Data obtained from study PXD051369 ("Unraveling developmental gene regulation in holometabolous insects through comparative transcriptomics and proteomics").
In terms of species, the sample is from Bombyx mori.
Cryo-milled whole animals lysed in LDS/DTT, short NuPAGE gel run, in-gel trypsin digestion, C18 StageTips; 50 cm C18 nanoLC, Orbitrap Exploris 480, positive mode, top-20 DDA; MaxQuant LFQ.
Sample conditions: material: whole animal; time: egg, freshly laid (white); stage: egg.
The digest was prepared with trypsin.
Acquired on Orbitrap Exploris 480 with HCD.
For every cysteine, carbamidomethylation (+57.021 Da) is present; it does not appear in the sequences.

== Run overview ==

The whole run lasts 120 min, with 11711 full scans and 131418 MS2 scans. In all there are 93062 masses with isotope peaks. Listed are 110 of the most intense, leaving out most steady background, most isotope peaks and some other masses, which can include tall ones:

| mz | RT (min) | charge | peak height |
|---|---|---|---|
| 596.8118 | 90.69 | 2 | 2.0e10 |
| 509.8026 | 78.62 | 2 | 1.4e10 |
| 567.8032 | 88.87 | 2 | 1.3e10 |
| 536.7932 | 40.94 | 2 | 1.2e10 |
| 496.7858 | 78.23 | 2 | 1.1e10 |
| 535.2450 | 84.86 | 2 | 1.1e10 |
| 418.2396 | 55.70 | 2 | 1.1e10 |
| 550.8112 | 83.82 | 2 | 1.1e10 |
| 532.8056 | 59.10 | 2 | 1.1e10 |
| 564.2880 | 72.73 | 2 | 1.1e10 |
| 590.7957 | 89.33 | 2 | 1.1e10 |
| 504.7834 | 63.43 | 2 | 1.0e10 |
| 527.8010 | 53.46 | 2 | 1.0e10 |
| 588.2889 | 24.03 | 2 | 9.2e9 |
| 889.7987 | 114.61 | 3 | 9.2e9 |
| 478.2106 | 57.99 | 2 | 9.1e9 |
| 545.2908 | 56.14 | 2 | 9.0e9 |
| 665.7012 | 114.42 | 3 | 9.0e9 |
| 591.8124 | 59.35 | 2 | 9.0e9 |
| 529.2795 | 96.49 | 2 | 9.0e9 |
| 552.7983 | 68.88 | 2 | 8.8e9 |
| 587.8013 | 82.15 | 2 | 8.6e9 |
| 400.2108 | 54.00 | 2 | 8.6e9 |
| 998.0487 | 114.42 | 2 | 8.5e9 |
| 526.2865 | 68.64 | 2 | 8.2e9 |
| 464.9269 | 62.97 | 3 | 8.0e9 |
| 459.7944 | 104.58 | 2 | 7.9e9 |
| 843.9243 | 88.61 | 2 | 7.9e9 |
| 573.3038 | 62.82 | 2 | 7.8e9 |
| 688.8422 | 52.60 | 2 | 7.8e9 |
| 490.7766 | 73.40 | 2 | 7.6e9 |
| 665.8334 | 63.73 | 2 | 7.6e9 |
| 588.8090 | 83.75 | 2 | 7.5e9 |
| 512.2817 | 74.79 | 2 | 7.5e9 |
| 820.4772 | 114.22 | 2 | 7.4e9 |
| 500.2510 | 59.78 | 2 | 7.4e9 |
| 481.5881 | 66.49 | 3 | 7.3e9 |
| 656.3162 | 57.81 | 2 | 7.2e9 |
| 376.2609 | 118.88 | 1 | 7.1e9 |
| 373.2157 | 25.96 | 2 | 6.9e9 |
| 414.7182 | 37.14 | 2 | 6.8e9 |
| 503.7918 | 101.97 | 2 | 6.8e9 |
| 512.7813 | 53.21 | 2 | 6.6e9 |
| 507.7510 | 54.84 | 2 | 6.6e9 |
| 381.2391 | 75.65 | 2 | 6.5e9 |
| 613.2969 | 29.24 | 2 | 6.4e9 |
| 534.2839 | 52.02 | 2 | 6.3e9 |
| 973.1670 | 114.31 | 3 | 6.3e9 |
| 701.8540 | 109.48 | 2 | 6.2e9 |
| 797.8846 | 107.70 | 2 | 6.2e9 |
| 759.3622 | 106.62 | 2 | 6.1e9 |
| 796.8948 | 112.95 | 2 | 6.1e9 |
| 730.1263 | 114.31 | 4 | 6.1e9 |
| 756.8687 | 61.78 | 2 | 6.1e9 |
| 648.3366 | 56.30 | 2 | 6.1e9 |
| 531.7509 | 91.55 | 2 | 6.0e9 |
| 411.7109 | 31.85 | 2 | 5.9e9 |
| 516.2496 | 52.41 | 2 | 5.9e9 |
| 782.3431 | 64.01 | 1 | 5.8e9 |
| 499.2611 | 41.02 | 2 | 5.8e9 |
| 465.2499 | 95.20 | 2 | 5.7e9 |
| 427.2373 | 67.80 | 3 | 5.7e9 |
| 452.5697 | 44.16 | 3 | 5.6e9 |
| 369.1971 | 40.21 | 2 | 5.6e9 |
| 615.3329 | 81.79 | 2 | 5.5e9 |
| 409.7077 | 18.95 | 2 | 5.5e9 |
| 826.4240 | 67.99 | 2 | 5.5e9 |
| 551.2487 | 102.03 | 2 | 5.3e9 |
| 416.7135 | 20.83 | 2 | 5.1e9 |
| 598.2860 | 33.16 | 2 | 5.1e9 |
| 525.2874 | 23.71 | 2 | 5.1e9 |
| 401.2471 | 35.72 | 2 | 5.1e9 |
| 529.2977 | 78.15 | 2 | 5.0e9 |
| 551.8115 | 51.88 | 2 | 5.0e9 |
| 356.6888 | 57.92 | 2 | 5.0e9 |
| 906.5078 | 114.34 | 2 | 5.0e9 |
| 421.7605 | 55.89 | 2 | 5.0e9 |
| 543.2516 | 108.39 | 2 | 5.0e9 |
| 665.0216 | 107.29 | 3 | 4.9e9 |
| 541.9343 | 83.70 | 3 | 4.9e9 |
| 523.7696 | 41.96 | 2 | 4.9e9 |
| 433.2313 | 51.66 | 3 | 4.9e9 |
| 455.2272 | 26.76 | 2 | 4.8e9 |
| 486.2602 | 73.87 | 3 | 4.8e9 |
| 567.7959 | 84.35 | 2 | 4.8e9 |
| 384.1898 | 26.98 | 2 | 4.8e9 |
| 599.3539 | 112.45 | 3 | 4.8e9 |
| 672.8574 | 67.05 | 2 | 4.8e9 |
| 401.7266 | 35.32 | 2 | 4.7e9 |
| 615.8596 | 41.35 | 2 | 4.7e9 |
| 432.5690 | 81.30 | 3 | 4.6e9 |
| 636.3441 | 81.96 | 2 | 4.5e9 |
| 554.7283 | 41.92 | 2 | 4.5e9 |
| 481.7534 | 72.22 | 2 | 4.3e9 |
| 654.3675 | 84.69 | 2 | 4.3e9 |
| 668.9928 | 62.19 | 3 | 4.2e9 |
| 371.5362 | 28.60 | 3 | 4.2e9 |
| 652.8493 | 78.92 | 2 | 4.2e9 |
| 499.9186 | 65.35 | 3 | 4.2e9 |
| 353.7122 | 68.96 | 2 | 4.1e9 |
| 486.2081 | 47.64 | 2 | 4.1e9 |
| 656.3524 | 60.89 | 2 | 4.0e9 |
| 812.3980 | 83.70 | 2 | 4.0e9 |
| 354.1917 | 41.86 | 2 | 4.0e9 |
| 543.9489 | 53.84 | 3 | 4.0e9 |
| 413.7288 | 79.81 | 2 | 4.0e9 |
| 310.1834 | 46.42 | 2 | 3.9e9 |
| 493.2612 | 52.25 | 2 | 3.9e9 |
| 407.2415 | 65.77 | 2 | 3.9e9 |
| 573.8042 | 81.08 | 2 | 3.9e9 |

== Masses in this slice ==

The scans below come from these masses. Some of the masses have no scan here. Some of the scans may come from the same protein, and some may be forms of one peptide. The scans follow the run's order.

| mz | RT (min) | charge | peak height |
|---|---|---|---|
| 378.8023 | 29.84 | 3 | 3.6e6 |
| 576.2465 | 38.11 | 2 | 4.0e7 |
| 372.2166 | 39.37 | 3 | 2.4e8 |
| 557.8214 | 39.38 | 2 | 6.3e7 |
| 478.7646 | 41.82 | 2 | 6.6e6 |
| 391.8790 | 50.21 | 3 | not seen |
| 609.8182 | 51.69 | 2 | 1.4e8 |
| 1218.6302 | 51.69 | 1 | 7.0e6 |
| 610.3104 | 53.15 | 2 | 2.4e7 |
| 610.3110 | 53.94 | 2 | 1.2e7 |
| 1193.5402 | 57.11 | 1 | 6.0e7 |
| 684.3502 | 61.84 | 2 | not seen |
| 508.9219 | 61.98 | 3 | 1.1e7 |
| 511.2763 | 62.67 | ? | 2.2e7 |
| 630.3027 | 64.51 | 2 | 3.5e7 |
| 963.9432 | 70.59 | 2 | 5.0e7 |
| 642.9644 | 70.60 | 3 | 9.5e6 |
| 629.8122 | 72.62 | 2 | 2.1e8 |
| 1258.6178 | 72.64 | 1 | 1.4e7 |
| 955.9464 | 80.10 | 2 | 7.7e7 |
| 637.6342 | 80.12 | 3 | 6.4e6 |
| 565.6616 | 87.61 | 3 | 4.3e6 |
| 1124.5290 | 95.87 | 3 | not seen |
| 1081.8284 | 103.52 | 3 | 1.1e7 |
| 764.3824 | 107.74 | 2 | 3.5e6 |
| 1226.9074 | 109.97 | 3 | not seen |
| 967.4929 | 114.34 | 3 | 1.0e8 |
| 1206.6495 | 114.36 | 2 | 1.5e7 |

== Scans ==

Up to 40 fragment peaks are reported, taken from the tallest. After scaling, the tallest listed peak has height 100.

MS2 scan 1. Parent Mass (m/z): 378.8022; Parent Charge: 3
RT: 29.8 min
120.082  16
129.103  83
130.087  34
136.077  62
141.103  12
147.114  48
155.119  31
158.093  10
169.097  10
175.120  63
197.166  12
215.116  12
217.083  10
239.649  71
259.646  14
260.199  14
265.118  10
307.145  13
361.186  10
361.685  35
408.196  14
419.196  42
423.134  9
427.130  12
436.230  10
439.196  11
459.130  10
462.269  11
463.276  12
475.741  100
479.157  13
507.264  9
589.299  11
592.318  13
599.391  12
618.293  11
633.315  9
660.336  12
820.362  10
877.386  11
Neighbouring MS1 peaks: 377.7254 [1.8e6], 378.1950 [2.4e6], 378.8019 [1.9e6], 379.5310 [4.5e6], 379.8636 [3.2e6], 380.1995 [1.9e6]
Proposed peptide: unidentified

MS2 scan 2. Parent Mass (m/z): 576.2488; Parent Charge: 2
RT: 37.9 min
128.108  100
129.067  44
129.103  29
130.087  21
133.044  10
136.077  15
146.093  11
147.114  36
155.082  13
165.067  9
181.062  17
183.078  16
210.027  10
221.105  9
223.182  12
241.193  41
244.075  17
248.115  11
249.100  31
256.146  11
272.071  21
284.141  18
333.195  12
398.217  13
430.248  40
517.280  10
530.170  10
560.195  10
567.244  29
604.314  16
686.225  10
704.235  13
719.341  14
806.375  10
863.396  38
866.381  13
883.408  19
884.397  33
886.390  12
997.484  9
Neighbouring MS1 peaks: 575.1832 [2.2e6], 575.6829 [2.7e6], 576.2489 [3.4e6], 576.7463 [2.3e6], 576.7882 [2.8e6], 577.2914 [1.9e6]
Proposed peptide: QCGSDSSPWK, 99%
From: Transferrin (692564, O97158)
Fragment matches: y1-18 at 129.10, y1-17 at 130.09, immonium C(cam) at 133.04, y1 at 147.11, b2-17 at 272.07, y2 at 333.20, y3 at 430.25, y4 at 517.28, b5-18 at 530.17, p-18^2 at 567.24, y5 at 604.31, b7-18 at 704.24, y6 at 719.34, y7 at 806.38, y8 at 863.40

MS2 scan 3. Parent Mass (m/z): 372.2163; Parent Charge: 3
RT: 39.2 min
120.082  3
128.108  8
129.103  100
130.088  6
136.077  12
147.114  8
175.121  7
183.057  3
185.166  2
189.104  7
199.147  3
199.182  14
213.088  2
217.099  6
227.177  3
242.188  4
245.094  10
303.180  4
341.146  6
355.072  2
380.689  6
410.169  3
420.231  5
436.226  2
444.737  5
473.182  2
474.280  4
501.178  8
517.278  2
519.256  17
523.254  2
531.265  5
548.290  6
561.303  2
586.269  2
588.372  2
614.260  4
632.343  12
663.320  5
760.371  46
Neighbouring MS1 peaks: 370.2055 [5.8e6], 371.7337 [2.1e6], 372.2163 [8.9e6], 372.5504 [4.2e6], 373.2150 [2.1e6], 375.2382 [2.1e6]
Proposed peptide: IIKPDQCIK, 99%
From: Transferrin (692564, O97158)
Fragment matches: y1-18 at 129.10, y1-17 at 130.09, y1 at 147.11, a2 at 199.18, b2 at 227.18, y2-18 at 242.19, internal PDQ at 341.15, y6^2 at 380.69, y3 at 420.23, y7-17^2 at 436.23, y7^2 at 444.74, internal PDQC at 501.18, y4-17 at 531.27, y4 at 548.29, internal PDQCI at 614.26, y5 at 663.32, y6 at 760.37

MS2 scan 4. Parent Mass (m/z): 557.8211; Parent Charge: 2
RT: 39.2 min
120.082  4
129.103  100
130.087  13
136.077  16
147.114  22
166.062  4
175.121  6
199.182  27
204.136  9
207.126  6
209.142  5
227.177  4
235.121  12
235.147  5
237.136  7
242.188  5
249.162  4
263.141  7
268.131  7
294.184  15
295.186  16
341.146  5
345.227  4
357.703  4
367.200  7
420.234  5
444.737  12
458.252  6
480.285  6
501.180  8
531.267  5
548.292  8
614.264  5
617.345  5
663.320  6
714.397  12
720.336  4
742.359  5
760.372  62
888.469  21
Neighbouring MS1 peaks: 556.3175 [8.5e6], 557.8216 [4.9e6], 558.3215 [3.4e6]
The same neutral mass as scan 3, in a different charge state and at about the same time. Recurring here: scan 3's b2, y1, y3, y4, y5, y6 and y7^2.
Proposed peptide: IIKPDQCIK, 99%
From: Transferrin (692564, O97158)
Fragment matches: y1-18 at 129.10, y1-17 at 130.09, y1 at 147.11, a2 at 199.18, b2 at 227.18, y2-18 at 242.19, internal PDQ at 341.15, y3 at 420.23, y7^2 at 444.74, internal PDQC at 501.18, y4-17 at 531.27, y4 at 548.29, internal PDQCI at 614.26, y5 at 663.32, y6-18 at 742.36, y6 at 760.37, y7 at 888.47

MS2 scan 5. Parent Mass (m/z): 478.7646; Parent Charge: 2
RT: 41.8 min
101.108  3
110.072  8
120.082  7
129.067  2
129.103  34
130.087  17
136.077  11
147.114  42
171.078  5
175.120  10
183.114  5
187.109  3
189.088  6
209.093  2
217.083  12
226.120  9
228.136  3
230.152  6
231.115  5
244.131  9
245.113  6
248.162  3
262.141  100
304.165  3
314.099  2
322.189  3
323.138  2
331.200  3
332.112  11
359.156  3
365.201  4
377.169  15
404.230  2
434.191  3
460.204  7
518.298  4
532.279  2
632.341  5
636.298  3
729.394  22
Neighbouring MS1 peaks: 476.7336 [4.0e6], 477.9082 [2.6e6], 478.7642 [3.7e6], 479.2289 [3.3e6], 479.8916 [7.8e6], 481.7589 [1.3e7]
Proposed peptide: INPNTLER, 90%
From: Nuclear cap-binding protein subunit 2 (Q1HE01)
Fragment matches: y1 at 175.12, b2 at 228.14, y2 at 304.17, y6^2 at 365.20, y4 at 518.30, y5 at 632.34, y6 at 729.39

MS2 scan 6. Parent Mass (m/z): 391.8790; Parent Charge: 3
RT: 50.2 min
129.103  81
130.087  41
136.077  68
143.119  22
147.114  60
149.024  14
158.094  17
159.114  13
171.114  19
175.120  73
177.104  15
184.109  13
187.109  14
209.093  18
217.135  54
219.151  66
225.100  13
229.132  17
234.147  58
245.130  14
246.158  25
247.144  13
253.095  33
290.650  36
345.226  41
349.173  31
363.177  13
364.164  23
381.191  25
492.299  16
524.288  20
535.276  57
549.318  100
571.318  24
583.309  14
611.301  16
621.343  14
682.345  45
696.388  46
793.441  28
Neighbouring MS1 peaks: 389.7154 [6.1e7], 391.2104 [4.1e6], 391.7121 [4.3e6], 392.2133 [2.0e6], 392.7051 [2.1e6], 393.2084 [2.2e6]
Proposed peptide: KDHPFGFVAR, 99%
From: Ubiquitin-conjugating enzyme E2 isoform 1 (732943, Q1HQ12)
Fragment matches: y1-17 at 158.09, y1 at 175.12, y2-17 at 229.13, y2 at 246.16, y3 at 345.23, b3-18 at 363.18, b3-17 at 364.16, b3 at 381.19, y4 at 492.30, y5 at 549.32, y6 at 696.39, y7 at 793.44

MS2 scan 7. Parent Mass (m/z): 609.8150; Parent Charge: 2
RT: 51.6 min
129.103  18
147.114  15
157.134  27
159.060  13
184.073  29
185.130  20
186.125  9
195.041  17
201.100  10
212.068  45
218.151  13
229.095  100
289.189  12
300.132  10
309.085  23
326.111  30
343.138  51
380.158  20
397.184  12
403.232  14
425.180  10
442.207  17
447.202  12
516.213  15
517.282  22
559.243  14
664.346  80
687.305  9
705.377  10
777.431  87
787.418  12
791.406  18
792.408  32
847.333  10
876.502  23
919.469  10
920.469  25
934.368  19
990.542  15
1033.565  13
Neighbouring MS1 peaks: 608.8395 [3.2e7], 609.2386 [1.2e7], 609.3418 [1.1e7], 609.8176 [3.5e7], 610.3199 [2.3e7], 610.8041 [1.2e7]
Proposed peptide: NNNVIFNNAAK, 90%
From: Transferrin (692564, O97158)
Fragment matches: y1-18 at 129.10, y1 at 147.11, a2 at 201.10, b2-17 at 212.07, y2 at 218.15, b2 at 229.10, y3 at 289.19, internal NNA at 300.13, b3-17 at 326.11, b3 at 343.14, y4 at 403.23, b4-17 at 425.18, b4 at 442.21, internal FNNA at 447.20, y6 at 664.35, y7 at 777.43, y8 at 876.50, y9 at 990.54

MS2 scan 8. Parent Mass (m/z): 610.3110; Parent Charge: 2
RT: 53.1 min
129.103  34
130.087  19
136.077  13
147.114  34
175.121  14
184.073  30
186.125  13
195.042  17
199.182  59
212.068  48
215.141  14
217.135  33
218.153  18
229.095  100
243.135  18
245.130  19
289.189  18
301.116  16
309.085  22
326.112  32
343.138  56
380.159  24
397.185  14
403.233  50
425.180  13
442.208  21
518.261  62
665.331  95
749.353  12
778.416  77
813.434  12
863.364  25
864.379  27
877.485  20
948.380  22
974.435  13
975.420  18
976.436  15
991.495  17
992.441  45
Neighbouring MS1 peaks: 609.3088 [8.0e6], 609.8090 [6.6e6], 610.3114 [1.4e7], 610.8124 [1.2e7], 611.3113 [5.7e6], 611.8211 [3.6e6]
Relative to scan 7, the neutral mass is about 0.99 Da heavier. Recurring here: scan 7's b2, b3, b4, y1, y2, y3 and y4. Moved by the same mass: that scan's y6 to 665.33, y7 to 778.42, y8 to 877.49.
Proposed peptide: NNNVIFN(deam)NAAK, 90%; NNNVIFNN(deam)AAK, 10%
From: Transferrin (692564, O97158)
Fragment matches (best match): y1-18 at 129.10, y1-17 at 130.09, y1 at 147.11, b2-17 at 212.07, y2 at 218.15, b2 at 229.10, y3 at 289.19, internal N(deam)NA at 301.12, b3-17 at 326.11, b3 at 343.14, y4 at 403.23, b4-17 at 425.18, b4 at 442.21, y5 at 518.26, y6 at 665.33, y7 at 778.42, y8 at 877.49

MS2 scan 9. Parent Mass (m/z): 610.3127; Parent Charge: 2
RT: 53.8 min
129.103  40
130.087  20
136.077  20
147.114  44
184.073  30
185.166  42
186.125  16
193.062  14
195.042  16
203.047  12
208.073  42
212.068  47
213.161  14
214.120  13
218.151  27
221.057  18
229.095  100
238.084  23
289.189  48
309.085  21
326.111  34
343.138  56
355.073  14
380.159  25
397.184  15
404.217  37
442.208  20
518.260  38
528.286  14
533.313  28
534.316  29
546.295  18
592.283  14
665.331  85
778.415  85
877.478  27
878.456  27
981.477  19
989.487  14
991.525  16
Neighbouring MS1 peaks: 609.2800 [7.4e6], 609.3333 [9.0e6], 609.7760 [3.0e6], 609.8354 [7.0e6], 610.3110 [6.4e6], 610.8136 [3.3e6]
The same precursor as scan 8. A modification may sit on another residue here, which would move the fragments between the two sites. The peaks in common include scan 8's b4, y1, y2, y3, y5, y6, y7 and y8.
Proposed peptide: NNNVIFNN(deam)AAK, 95%
From: Transferrin (692564, O97158)
Fragment matches: y1-18 at 129.10, y1-17 at 130.09, y1 at 147.11, internal VI-28 at 185.17, internal NV-28 at 186.13, b2-17 at 212.07, internal VI at 213.16, internal NV at 214.12, y2 at 218.15, b2 at 229.10, y3 at 289.19, b3-17 at 326.11, b3 at 343.14, y4 at 404.22, b4 at 442.21, y5 at 518.26, y6 at 665.33, y7 at 778.42, y8 at 877.48, y9 at 991.53

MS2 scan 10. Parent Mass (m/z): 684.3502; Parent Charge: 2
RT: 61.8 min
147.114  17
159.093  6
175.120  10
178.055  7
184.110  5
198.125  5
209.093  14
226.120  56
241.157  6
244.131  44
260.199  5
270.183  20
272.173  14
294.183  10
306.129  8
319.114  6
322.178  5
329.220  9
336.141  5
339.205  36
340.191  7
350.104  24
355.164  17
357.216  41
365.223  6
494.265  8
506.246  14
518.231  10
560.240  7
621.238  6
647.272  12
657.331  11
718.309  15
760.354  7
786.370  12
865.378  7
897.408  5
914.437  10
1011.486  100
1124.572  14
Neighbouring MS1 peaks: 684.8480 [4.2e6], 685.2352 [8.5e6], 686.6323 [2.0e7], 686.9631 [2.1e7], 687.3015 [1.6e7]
Proposed peptide: DKLPQEYEAFK, 99%
From: Chemosensory protein 7 (CSP11, Q3LB95)
Fragment matches: y1 at 147.11, b2-18 at 226.12, b2 at 244.13, y2 at 294.18, a3 at 329.22, b3-18 at 339.21, b3-17 at 340.19, internal PQE at 355.16, b3 at 357.22, y3 at 365.22, y4 at 494.27, y8^2 at 506.25, internal PQEY at 518.23, internal PQEYE at 647.27, y5 at 657.33, internal PQEYEA at 718.31, y6 at 786.37, y7-17 at 897.41, y7 at 914.44, y8 at 1011.49, y9 at 1124.57

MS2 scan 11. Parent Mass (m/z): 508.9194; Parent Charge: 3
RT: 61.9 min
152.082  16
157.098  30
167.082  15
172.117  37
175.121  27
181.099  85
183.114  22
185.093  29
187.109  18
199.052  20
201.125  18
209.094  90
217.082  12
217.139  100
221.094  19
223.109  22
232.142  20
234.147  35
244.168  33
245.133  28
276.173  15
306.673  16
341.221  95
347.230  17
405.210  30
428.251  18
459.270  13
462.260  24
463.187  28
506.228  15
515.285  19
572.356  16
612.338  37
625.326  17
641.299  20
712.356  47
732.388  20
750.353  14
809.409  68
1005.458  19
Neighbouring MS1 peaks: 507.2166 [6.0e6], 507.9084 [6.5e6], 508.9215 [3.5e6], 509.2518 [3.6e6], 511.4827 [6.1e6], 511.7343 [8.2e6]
Proposed peptide: MIFKDDYPSSPPK, 99%
From: Ubiquitin-conjugating enzyme E2 isoform 1 (732943, Q1HQ12)
Fragment matches: a2 at 217.14, y2 at 244.17, b2 at 245.13, y6^2 at 306.67, y3 at 341.22, y4 at 428.25, internal DYPS at 463.19, internal FKDD at 506.23, y5 at 515.29, y6 at 612.34, b11^2 at 641.30, b6 at 750.35, y9 at 1005.46

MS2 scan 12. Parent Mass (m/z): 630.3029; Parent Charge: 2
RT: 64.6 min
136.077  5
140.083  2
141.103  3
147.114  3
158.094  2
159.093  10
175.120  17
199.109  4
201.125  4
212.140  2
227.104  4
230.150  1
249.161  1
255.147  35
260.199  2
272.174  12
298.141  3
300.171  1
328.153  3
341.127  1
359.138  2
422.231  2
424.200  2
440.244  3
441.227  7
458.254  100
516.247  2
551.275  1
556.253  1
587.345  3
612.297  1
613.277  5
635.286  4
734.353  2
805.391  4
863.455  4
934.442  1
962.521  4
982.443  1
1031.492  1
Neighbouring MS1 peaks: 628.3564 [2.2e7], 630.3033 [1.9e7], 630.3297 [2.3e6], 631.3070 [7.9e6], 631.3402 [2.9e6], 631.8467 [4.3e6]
Proposed peptide: DIPEAVAEACGK, 90%
From: Chemosensory protein 7 (CSP11, Q3LB95)
Fragment matches: y1 at 147.11, a2 at 201.13, y10^2 at 516.25, y6 at 635.29, y7 at 734.35, y8 at 805.39, y9 at 934.44, y10 at 1031.49

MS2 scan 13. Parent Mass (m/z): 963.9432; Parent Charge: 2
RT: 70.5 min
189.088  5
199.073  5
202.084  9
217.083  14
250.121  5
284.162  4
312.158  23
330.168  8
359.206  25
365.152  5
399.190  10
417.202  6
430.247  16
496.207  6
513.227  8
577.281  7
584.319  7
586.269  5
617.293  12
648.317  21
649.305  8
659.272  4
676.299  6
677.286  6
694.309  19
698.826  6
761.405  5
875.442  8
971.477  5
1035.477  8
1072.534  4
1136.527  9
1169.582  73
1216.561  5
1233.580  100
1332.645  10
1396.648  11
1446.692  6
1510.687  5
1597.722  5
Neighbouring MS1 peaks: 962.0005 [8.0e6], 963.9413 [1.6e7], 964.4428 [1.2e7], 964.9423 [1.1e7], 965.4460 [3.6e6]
Proposed peptide: DTLSNYPTCNIAM(ox)APSR, 99%
From: Transferrin (692564, O97158)
Fragment matches: a2 at 189.09, b2-18 at 199.07, internal SN at 202.08, b2 at 217.08, b3-18 at 312.16, b3 at 330.17, y3 at 359.21, b4-18 at 399.19, b4 at 417.20, y4 at 430.25, y5 at 577.28, y6-64 at 584.32, internal PTCNI at 586.27, y11^2 at 617.29, y6 at 648.32, b6-18 at 676.30, b6-17 at 677.29, b6 at 694.31, y12^2 at 698.83, y7 at 761.41, y8 at 875.44, y9-64 at 971.48, y9 at 1035.48, y10-64 at 1072.53, y10 at 1136.53, y11-64 at 1169.58, y11-17 at 1216.56, y11 at 1233.58, y12-64 at 1332.65, y12 at 1396.65, y13-64 at 1446.69, y13 at 1510.69, y14 at 1597.72

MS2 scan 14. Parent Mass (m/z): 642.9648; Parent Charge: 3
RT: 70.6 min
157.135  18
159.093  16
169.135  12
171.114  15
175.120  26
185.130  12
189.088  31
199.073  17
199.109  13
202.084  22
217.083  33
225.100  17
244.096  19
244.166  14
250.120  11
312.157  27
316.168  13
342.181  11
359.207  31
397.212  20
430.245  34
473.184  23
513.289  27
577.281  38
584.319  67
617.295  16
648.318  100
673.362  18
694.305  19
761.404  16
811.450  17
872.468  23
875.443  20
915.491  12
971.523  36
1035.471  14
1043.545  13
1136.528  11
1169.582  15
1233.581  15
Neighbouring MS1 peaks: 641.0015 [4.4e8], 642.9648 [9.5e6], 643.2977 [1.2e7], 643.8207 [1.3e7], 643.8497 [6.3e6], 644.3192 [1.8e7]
Same neutral mass as scan 13, at another charge and at about the same time. The peaks in common include scan 13's y5, y6, y7, y8, y9, y10, y11 and y11^2.
Proposed peptide: DTLSNYPTCNIAM(ox)APSR, 99%
From: Transferrin (692564, O97158)
Fragment matches: internal IA-28 at 157.14, internal PT-28 at 171.11, y1 at 175.12, internal IA at 185.13, a2 at 189.09, b2-18 at 199.07, internal PT at 199.11, internal SN at 202.08, b2 at 217.08, b3-18 at 312.16, y3-17 at 342.18, y3 at 359.21, y4 at 430.25, internal PTCN at 473.18, y5 at 577.28, y6-64 at 584.32, y11^2 at 617.30, y6 at 648.32, b6 at 694.31, y7 at 761.40, y8-64 at 811.45, y8 at 875.44, y9 at 1035.47, y10 at 1136.53, y11-64 at 1169.58, y11 at 1233.58
Probable co-eluting peptide: DQQEIYISYK (2+, m/z 643.82): b2 at 244.10, y3 at 397.21, y5 at 673.36, y7 at 915.49, y8 at 1043.55

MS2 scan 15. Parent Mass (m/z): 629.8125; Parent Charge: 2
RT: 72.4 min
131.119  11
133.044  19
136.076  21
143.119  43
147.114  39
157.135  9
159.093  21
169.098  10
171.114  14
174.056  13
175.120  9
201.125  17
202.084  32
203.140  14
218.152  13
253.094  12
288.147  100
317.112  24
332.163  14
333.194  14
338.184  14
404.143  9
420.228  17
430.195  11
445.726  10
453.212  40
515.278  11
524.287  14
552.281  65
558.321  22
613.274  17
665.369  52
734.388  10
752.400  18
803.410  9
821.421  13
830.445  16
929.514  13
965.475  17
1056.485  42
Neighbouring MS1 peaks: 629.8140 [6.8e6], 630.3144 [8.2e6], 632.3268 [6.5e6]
Proposed peptide: SIHDVISSCGIA, 99%
From: Transferrin (692564, O97158)
Fragment matches: immonium C(cam) at 133.04, b2 at 201.13, y2 at 203.14, b3 at 338.18, b4 at 453.21, a5 at 524.29, b5 at 552.28, b6 at 665.37, b7-18 at 734.39, b7 at 752.40, b8-18 at 821.42, b10 at 1056.49

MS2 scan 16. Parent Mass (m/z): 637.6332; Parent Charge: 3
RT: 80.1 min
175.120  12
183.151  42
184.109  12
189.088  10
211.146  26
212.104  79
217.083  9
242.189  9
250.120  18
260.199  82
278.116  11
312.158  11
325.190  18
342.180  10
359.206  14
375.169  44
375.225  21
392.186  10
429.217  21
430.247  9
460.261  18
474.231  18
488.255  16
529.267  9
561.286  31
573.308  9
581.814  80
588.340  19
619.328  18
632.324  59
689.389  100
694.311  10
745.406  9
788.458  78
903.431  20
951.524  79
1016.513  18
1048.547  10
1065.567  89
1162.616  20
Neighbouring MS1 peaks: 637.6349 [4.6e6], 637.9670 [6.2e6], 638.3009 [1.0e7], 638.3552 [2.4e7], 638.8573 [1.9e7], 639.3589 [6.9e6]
Compared with scan 13, this peptide measures about 15.99 Da lighter. Shared peaks include scan 13's b2, b6, y3 and y4. Shifted by that mass: that scan's y5 to 561.29, y6 to 632.32, y7 to 745.41.
Proposed peptide: DTLSNYPTCNIAMAPSR, 99%
From: Transferrin (692564, O97158)
Fragment matches: y1 at 175.12, a2 at 189.09, b2 at 217.08, b3-18 at 312.16, y3-17 at 342.18, y3 at 359.21, y4 at 430.25, y5 at 561.29, y6 at 632.32, b6 at 694.31, y7 at 745.41
Probable co-eluting peptide: LPNYVTNVDLK (2+, m/z 638.35): b2 at 211.15, y2 at 260.20, b3 at 325.19, y3 at 375.23, b4 at 488.26, y5 at 588.34, y6 at 689.39, y7 at 788.46, y8 at 951.52, b9 at 1016.51, y9 at 1065.57, y10 at 1162.62

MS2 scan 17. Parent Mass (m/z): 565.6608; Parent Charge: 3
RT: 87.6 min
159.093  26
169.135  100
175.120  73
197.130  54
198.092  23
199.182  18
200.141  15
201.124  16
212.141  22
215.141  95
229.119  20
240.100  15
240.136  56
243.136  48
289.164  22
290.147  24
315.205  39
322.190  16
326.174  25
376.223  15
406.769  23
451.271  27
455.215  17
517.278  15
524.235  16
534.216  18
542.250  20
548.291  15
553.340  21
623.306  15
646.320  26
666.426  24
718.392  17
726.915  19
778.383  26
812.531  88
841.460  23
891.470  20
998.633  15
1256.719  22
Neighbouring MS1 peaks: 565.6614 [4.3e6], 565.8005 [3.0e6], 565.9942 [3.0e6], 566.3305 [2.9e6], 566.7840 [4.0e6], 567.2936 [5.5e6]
Proposed peptide: IEPVEESVPLKDVIK, 90%
From: Nucleoporin Nup159/Nup146 N-terminal domain-containing protein (A0A8R1WKP7)
Fragment matches: a2 at 215.14, b2 at 243.14, internal EPV at 326.17, y7^2 at 406.77, internal EPVE at 455.22, internal PVEES at 542.25, internal PLKDV at 553.34, internal PLKDVI at 666.43, b13^2 at 718.39, y7 at 812.53, y9 at 998.63, y11 at 1256.72

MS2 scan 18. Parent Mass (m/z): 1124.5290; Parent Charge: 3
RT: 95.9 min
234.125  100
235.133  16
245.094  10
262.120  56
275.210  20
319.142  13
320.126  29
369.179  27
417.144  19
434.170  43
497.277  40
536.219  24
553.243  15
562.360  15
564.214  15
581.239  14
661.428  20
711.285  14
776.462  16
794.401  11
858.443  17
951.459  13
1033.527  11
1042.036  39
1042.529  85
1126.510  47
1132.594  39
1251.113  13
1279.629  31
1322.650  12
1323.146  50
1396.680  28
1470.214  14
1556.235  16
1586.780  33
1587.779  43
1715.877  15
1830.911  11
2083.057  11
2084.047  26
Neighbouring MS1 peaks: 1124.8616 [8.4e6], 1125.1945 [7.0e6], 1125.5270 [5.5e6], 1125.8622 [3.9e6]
Proposed peptide: NFGDFFSGGSCLPGVDKPENNPSGDDVSSLKK, 90%
From: Transferrin (692564, O97158)
Fragment matches: a2 at 234.13, b2-17 at 245.09, b2 at 262.12, y2 at 275.21, b3 at 319.14, internal FGD at 320.13, internal PGVD at 369.18, b4-17 at 417.14, b4 at 434.17, internal PGVDK at 497.28, a5 at 553.24, y5 at 562.36, b5-17 at 564.21, b5 at 581.24, y6 at 661.43, b6-17 at 711.29, y7 at 776.46, y20^2 at 1042.04, y20^2 iso1 at 1042.53, y11 at 1132.59, y26^2 at 1322.65, y15 at 1586.78, y15 iso1 at 1587.78, y20 at 2083.06, y20 iso1 at 2084.05

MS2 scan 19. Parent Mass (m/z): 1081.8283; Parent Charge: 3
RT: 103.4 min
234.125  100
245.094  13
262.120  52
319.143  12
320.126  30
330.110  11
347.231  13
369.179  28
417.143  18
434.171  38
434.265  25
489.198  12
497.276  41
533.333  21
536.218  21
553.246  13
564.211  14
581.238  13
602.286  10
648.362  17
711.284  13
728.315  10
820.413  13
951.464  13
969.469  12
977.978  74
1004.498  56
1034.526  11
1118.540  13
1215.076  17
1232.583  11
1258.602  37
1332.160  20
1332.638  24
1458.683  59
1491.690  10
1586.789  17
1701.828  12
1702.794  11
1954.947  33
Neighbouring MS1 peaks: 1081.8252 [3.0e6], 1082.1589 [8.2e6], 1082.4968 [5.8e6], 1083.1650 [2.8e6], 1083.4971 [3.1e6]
Relative to scan 18, the neutral mass is about 128.10 Da lighter. Shared peaks include scan 18's b2, b3, b4 and b5. Shifted by that mass: that scan's y5 to 434.27 (y4 here), y6 to 533.33 (y5 here), y7 to 648.36 (y6 here), y11 to 1004.50 (y10 here), y15 to 1458.68 (y14 here).
Proposed peptide: NFGDFFSGGSCLPGVDKPENNPSGDDVSSLK, 99%
From: Transferrin (692564, O97158)
Fragment matches: a2 at 234.13, b2-17 at 245.09, b2 at 262.12, b3 at 319.14, internal FGD at 320.13, y3 at 347.23, internal PGVD at 369.18, b4-17 at 417.14, b4 at 434.17, y4 at 434.27, internal PGVDK at 497.28, y5 at 533.33, a5 at 553.25, b5-17 at 564.21, b5 at 581.24, y6 at 648.36, b6-17 at 711.28, b6 at 728.32, y8 at 820.41, y19-17^2 at 969.47, y19^2 at 977.98, y10 at 1004.50, y20^2 at 1034.53, y11 at 1118.54, y24^2 at 1215.08, y12 at 1232.58, y25^2 at 1258.60, y14 at 1458.68, y29^2 at 1491.69, y15 at 1586.79, y19 at 1954.95

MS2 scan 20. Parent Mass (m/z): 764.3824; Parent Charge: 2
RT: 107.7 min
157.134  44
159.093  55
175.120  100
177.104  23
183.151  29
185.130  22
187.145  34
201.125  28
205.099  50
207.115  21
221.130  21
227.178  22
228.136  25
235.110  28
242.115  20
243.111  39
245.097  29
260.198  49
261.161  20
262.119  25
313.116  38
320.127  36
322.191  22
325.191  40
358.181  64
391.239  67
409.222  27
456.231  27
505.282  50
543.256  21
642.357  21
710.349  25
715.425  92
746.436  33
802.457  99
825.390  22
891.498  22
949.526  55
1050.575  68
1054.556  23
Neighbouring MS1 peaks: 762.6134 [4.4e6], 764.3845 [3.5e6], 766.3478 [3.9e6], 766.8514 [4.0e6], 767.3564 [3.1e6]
Proposed peptide: FGDGTTFSPINMLK, 99%
From: BRISC and BRCA1-A complex member 1 (A0A8R2DMK8)
Fragment matches: a2 at 177.10, b2 at 205.10, y2 at 260.20, b3 at 320.13, internal PIN at 325.19, y3 at 391.24, internal PINM at 456.23, y4 at 505.28, y6 at 715.43, y7 at 802.46, y8 at 949.53, y9 at 1050.58

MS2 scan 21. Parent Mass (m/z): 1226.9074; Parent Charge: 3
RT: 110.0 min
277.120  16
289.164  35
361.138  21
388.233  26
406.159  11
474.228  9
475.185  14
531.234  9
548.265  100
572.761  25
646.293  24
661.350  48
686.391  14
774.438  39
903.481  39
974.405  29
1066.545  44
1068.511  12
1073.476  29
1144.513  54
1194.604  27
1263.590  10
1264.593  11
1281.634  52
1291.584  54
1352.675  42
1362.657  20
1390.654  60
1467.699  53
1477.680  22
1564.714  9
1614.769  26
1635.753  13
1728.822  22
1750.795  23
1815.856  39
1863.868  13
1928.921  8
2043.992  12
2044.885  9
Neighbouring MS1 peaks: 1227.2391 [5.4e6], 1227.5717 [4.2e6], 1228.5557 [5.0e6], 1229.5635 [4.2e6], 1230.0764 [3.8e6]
Proposed peptide: CLQEDRGDVAFVSSADLSNFDASQYELLCVNR, 99%
From: Transferrin (692564, O97158)
Fragment matches: y2 at 289.16, internal SSAD at 361.14, y3 at 388.23, y4-17 at 531.23, y4 at 548.27, b10^2 at 572.76, b11^2 at 646.29, y5 at 661.35, y6 at 774.44, y7 at 903.48, b8 at 974.41, y8 at 1066.55, b9 at 1073.48, b10 at 1144.51, y9 at 1194.60, a11 at 1263.59, a11 iso1 at 1264.59, y10 at 1281.63, b11 at 1291.58, y11 at 1352.68, a12 at 1362.66, b12 at 1390.65, y12 at 1467.70, b13 at 1477.68, b14 at 1564.71, y13 at 1614.77, b15 at 1635.75, y14 at 1728.82, b16 at 1750.80, y15 at 1815.86, b17 at 1863.87, y16 at 1928.92

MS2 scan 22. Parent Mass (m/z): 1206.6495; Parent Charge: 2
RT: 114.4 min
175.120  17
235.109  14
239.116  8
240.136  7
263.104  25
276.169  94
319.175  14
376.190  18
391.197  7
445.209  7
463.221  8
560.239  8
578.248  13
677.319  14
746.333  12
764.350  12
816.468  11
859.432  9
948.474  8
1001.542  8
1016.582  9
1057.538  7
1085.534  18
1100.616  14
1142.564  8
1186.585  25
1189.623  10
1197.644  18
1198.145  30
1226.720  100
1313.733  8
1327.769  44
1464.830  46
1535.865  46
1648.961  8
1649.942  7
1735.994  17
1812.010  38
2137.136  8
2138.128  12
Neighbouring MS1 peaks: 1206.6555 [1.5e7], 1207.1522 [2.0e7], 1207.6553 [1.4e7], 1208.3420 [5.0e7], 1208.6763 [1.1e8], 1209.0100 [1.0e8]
Proposed peptide: DFLSDVSIAHTPLSLAQLLDTR, 99%
From: Transferrin (692564, O97158)
Fragment matches: y1 at 175.12, a2 at 235.11, internal HT at 239.12, b2 at 263.10, y2 at 276.17, b3 at 376.19, y3 at 391.20, b4-18 at 445.21, b4 at 463.22, b5-18 at 560.24, b5 at 578.25, b6 at 677.32, b7 at 764.35, y7 at 816.47, b8-18 at 859.43, b9 at 948.47, y9 at 1016.58, a10 at 1057.54, b10 at 1085.53, b11 at 1186.59, p-18^2 at 1197.64, p-17^2 at 1198.15, y11 at 1226.72, y12 at 1327.77, y13 at 1464.83, y14 at 1535.87, y15 at 1648.96, y16 at 1735.99, b20 at 2137.14, b20 iso1 at 2138.13

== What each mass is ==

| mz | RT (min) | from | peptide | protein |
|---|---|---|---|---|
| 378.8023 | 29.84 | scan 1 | unknown | - |
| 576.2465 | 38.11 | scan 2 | QCGSDSSPWK | Transferrin (O97158) |
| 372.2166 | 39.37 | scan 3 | IIKPDQCIK | Transferrin (O97158) |
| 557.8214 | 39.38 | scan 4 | IIKPDQCIK | Transferrin (O97158) |
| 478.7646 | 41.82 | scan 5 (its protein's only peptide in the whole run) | INPNTLER | Nuclear cap-binding protein subunit 2 (Q1HE01) (rests on one peptide) |
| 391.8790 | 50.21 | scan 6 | KDHPFGFVAR | Ubiquitin-conjugating enzyme E2 isoform 1 (Q1HQ12) |
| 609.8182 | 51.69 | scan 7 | NNNVIFNNAAK | Transferrin (O97158) |
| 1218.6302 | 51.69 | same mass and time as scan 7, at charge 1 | NNNVIFNNAAK | Transferrin (O97158) |
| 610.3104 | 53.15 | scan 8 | NNNVIFN(deam)NAAK (site uncertain) | Transferrin (O97158) |
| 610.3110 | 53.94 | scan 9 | NNNVIFNN(deam)AAK | Transferrin (O97158) |
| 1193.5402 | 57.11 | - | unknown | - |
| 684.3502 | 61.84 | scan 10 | DKLPQEYEAFK | CSP11 |
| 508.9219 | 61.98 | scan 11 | MIFKDDYPSSPPK | Ubiquitin-conjugating enzyme E2 isoform 1 (Q1HQ12) |
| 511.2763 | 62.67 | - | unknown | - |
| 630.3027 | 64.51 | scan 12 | DIPEAVAEACGK | CSP11 |
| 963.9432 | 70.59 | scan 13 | DTLSNYPTCNIAM(ox)APSR | Transferrin (O97158) |
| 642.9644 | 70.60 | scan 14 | DTLSNYPTCNIAM(ox)APSR | Transferrin (O97158) |
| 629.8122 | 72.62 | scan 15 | SIHDVISSCGIA | Transferrin (O97158) |
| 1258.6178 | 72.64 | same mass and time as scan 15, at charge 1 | SIHDVISSCGIA | Transferrin (O97158) |
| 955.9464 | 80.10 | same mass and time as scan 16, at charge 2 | DTLSNYPTCNIAMAPSR | Transferrin (O97158) |
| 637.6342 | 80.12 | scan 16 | DTLSNYPTCNIAMAPSR | Transferrin (O97158) |
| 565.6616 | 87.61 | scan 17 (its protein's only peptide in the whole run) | IEPVEESVPLKDVIK | Nucleoporin Nup159/Nup146 N-terminal domain-containing protein (A0A8R1WKP7) (rests on one peptide) |
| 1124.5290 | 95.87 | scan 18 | NFGDFFSGGSCLPGVDKPENNPSGDDVSSLKK | Transferrin (O97158) |
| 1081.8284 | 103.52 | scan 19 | NFGDFFSGGSCLPGVDKPENNPSGDDVSSLK | Transferrin (O97158) |
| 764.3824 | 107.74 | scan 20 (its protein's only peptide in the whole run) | FGDGTTFSPINMLK | BRISC and BRCA1-A complex member 1 (A0A8R2DMK8) (rests on one peptide) |
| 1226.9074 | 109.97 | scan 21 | CLQEDRGDVAFVSSADLSNFDASQYELLCVNR | Transferrin (O97158) |
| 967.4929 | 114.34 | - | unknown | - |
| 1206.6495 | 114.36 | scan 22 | DFLSDVSIAHTPLSLAQLLDTR | Transferrin (O97158) |

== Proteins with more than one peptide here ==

- Scans 2, 3, 4, 7, 8, 9, 13, 14, 15, 16, 18, 19, 21 and 22: 9 peptides of Transferrin (692564, O97158). These scans cover residues 500-582, 588-604, 611-632, 645-655 and 670-681 of its 681 residues.
- Scans 6 and 11: 2 peptides of Ubiquitin-conjugating enzyme E2 isoform 1 (732943, Q1HQ12). These scans cover residues 18-27 and 62-74 of its 159 residues.
- Scans 10 and 12: 2 peptides of Chemosensory protein 7 (CSP11, Q3LB95). These scans cover residues 63-74 and 92-102 of its 122 residues.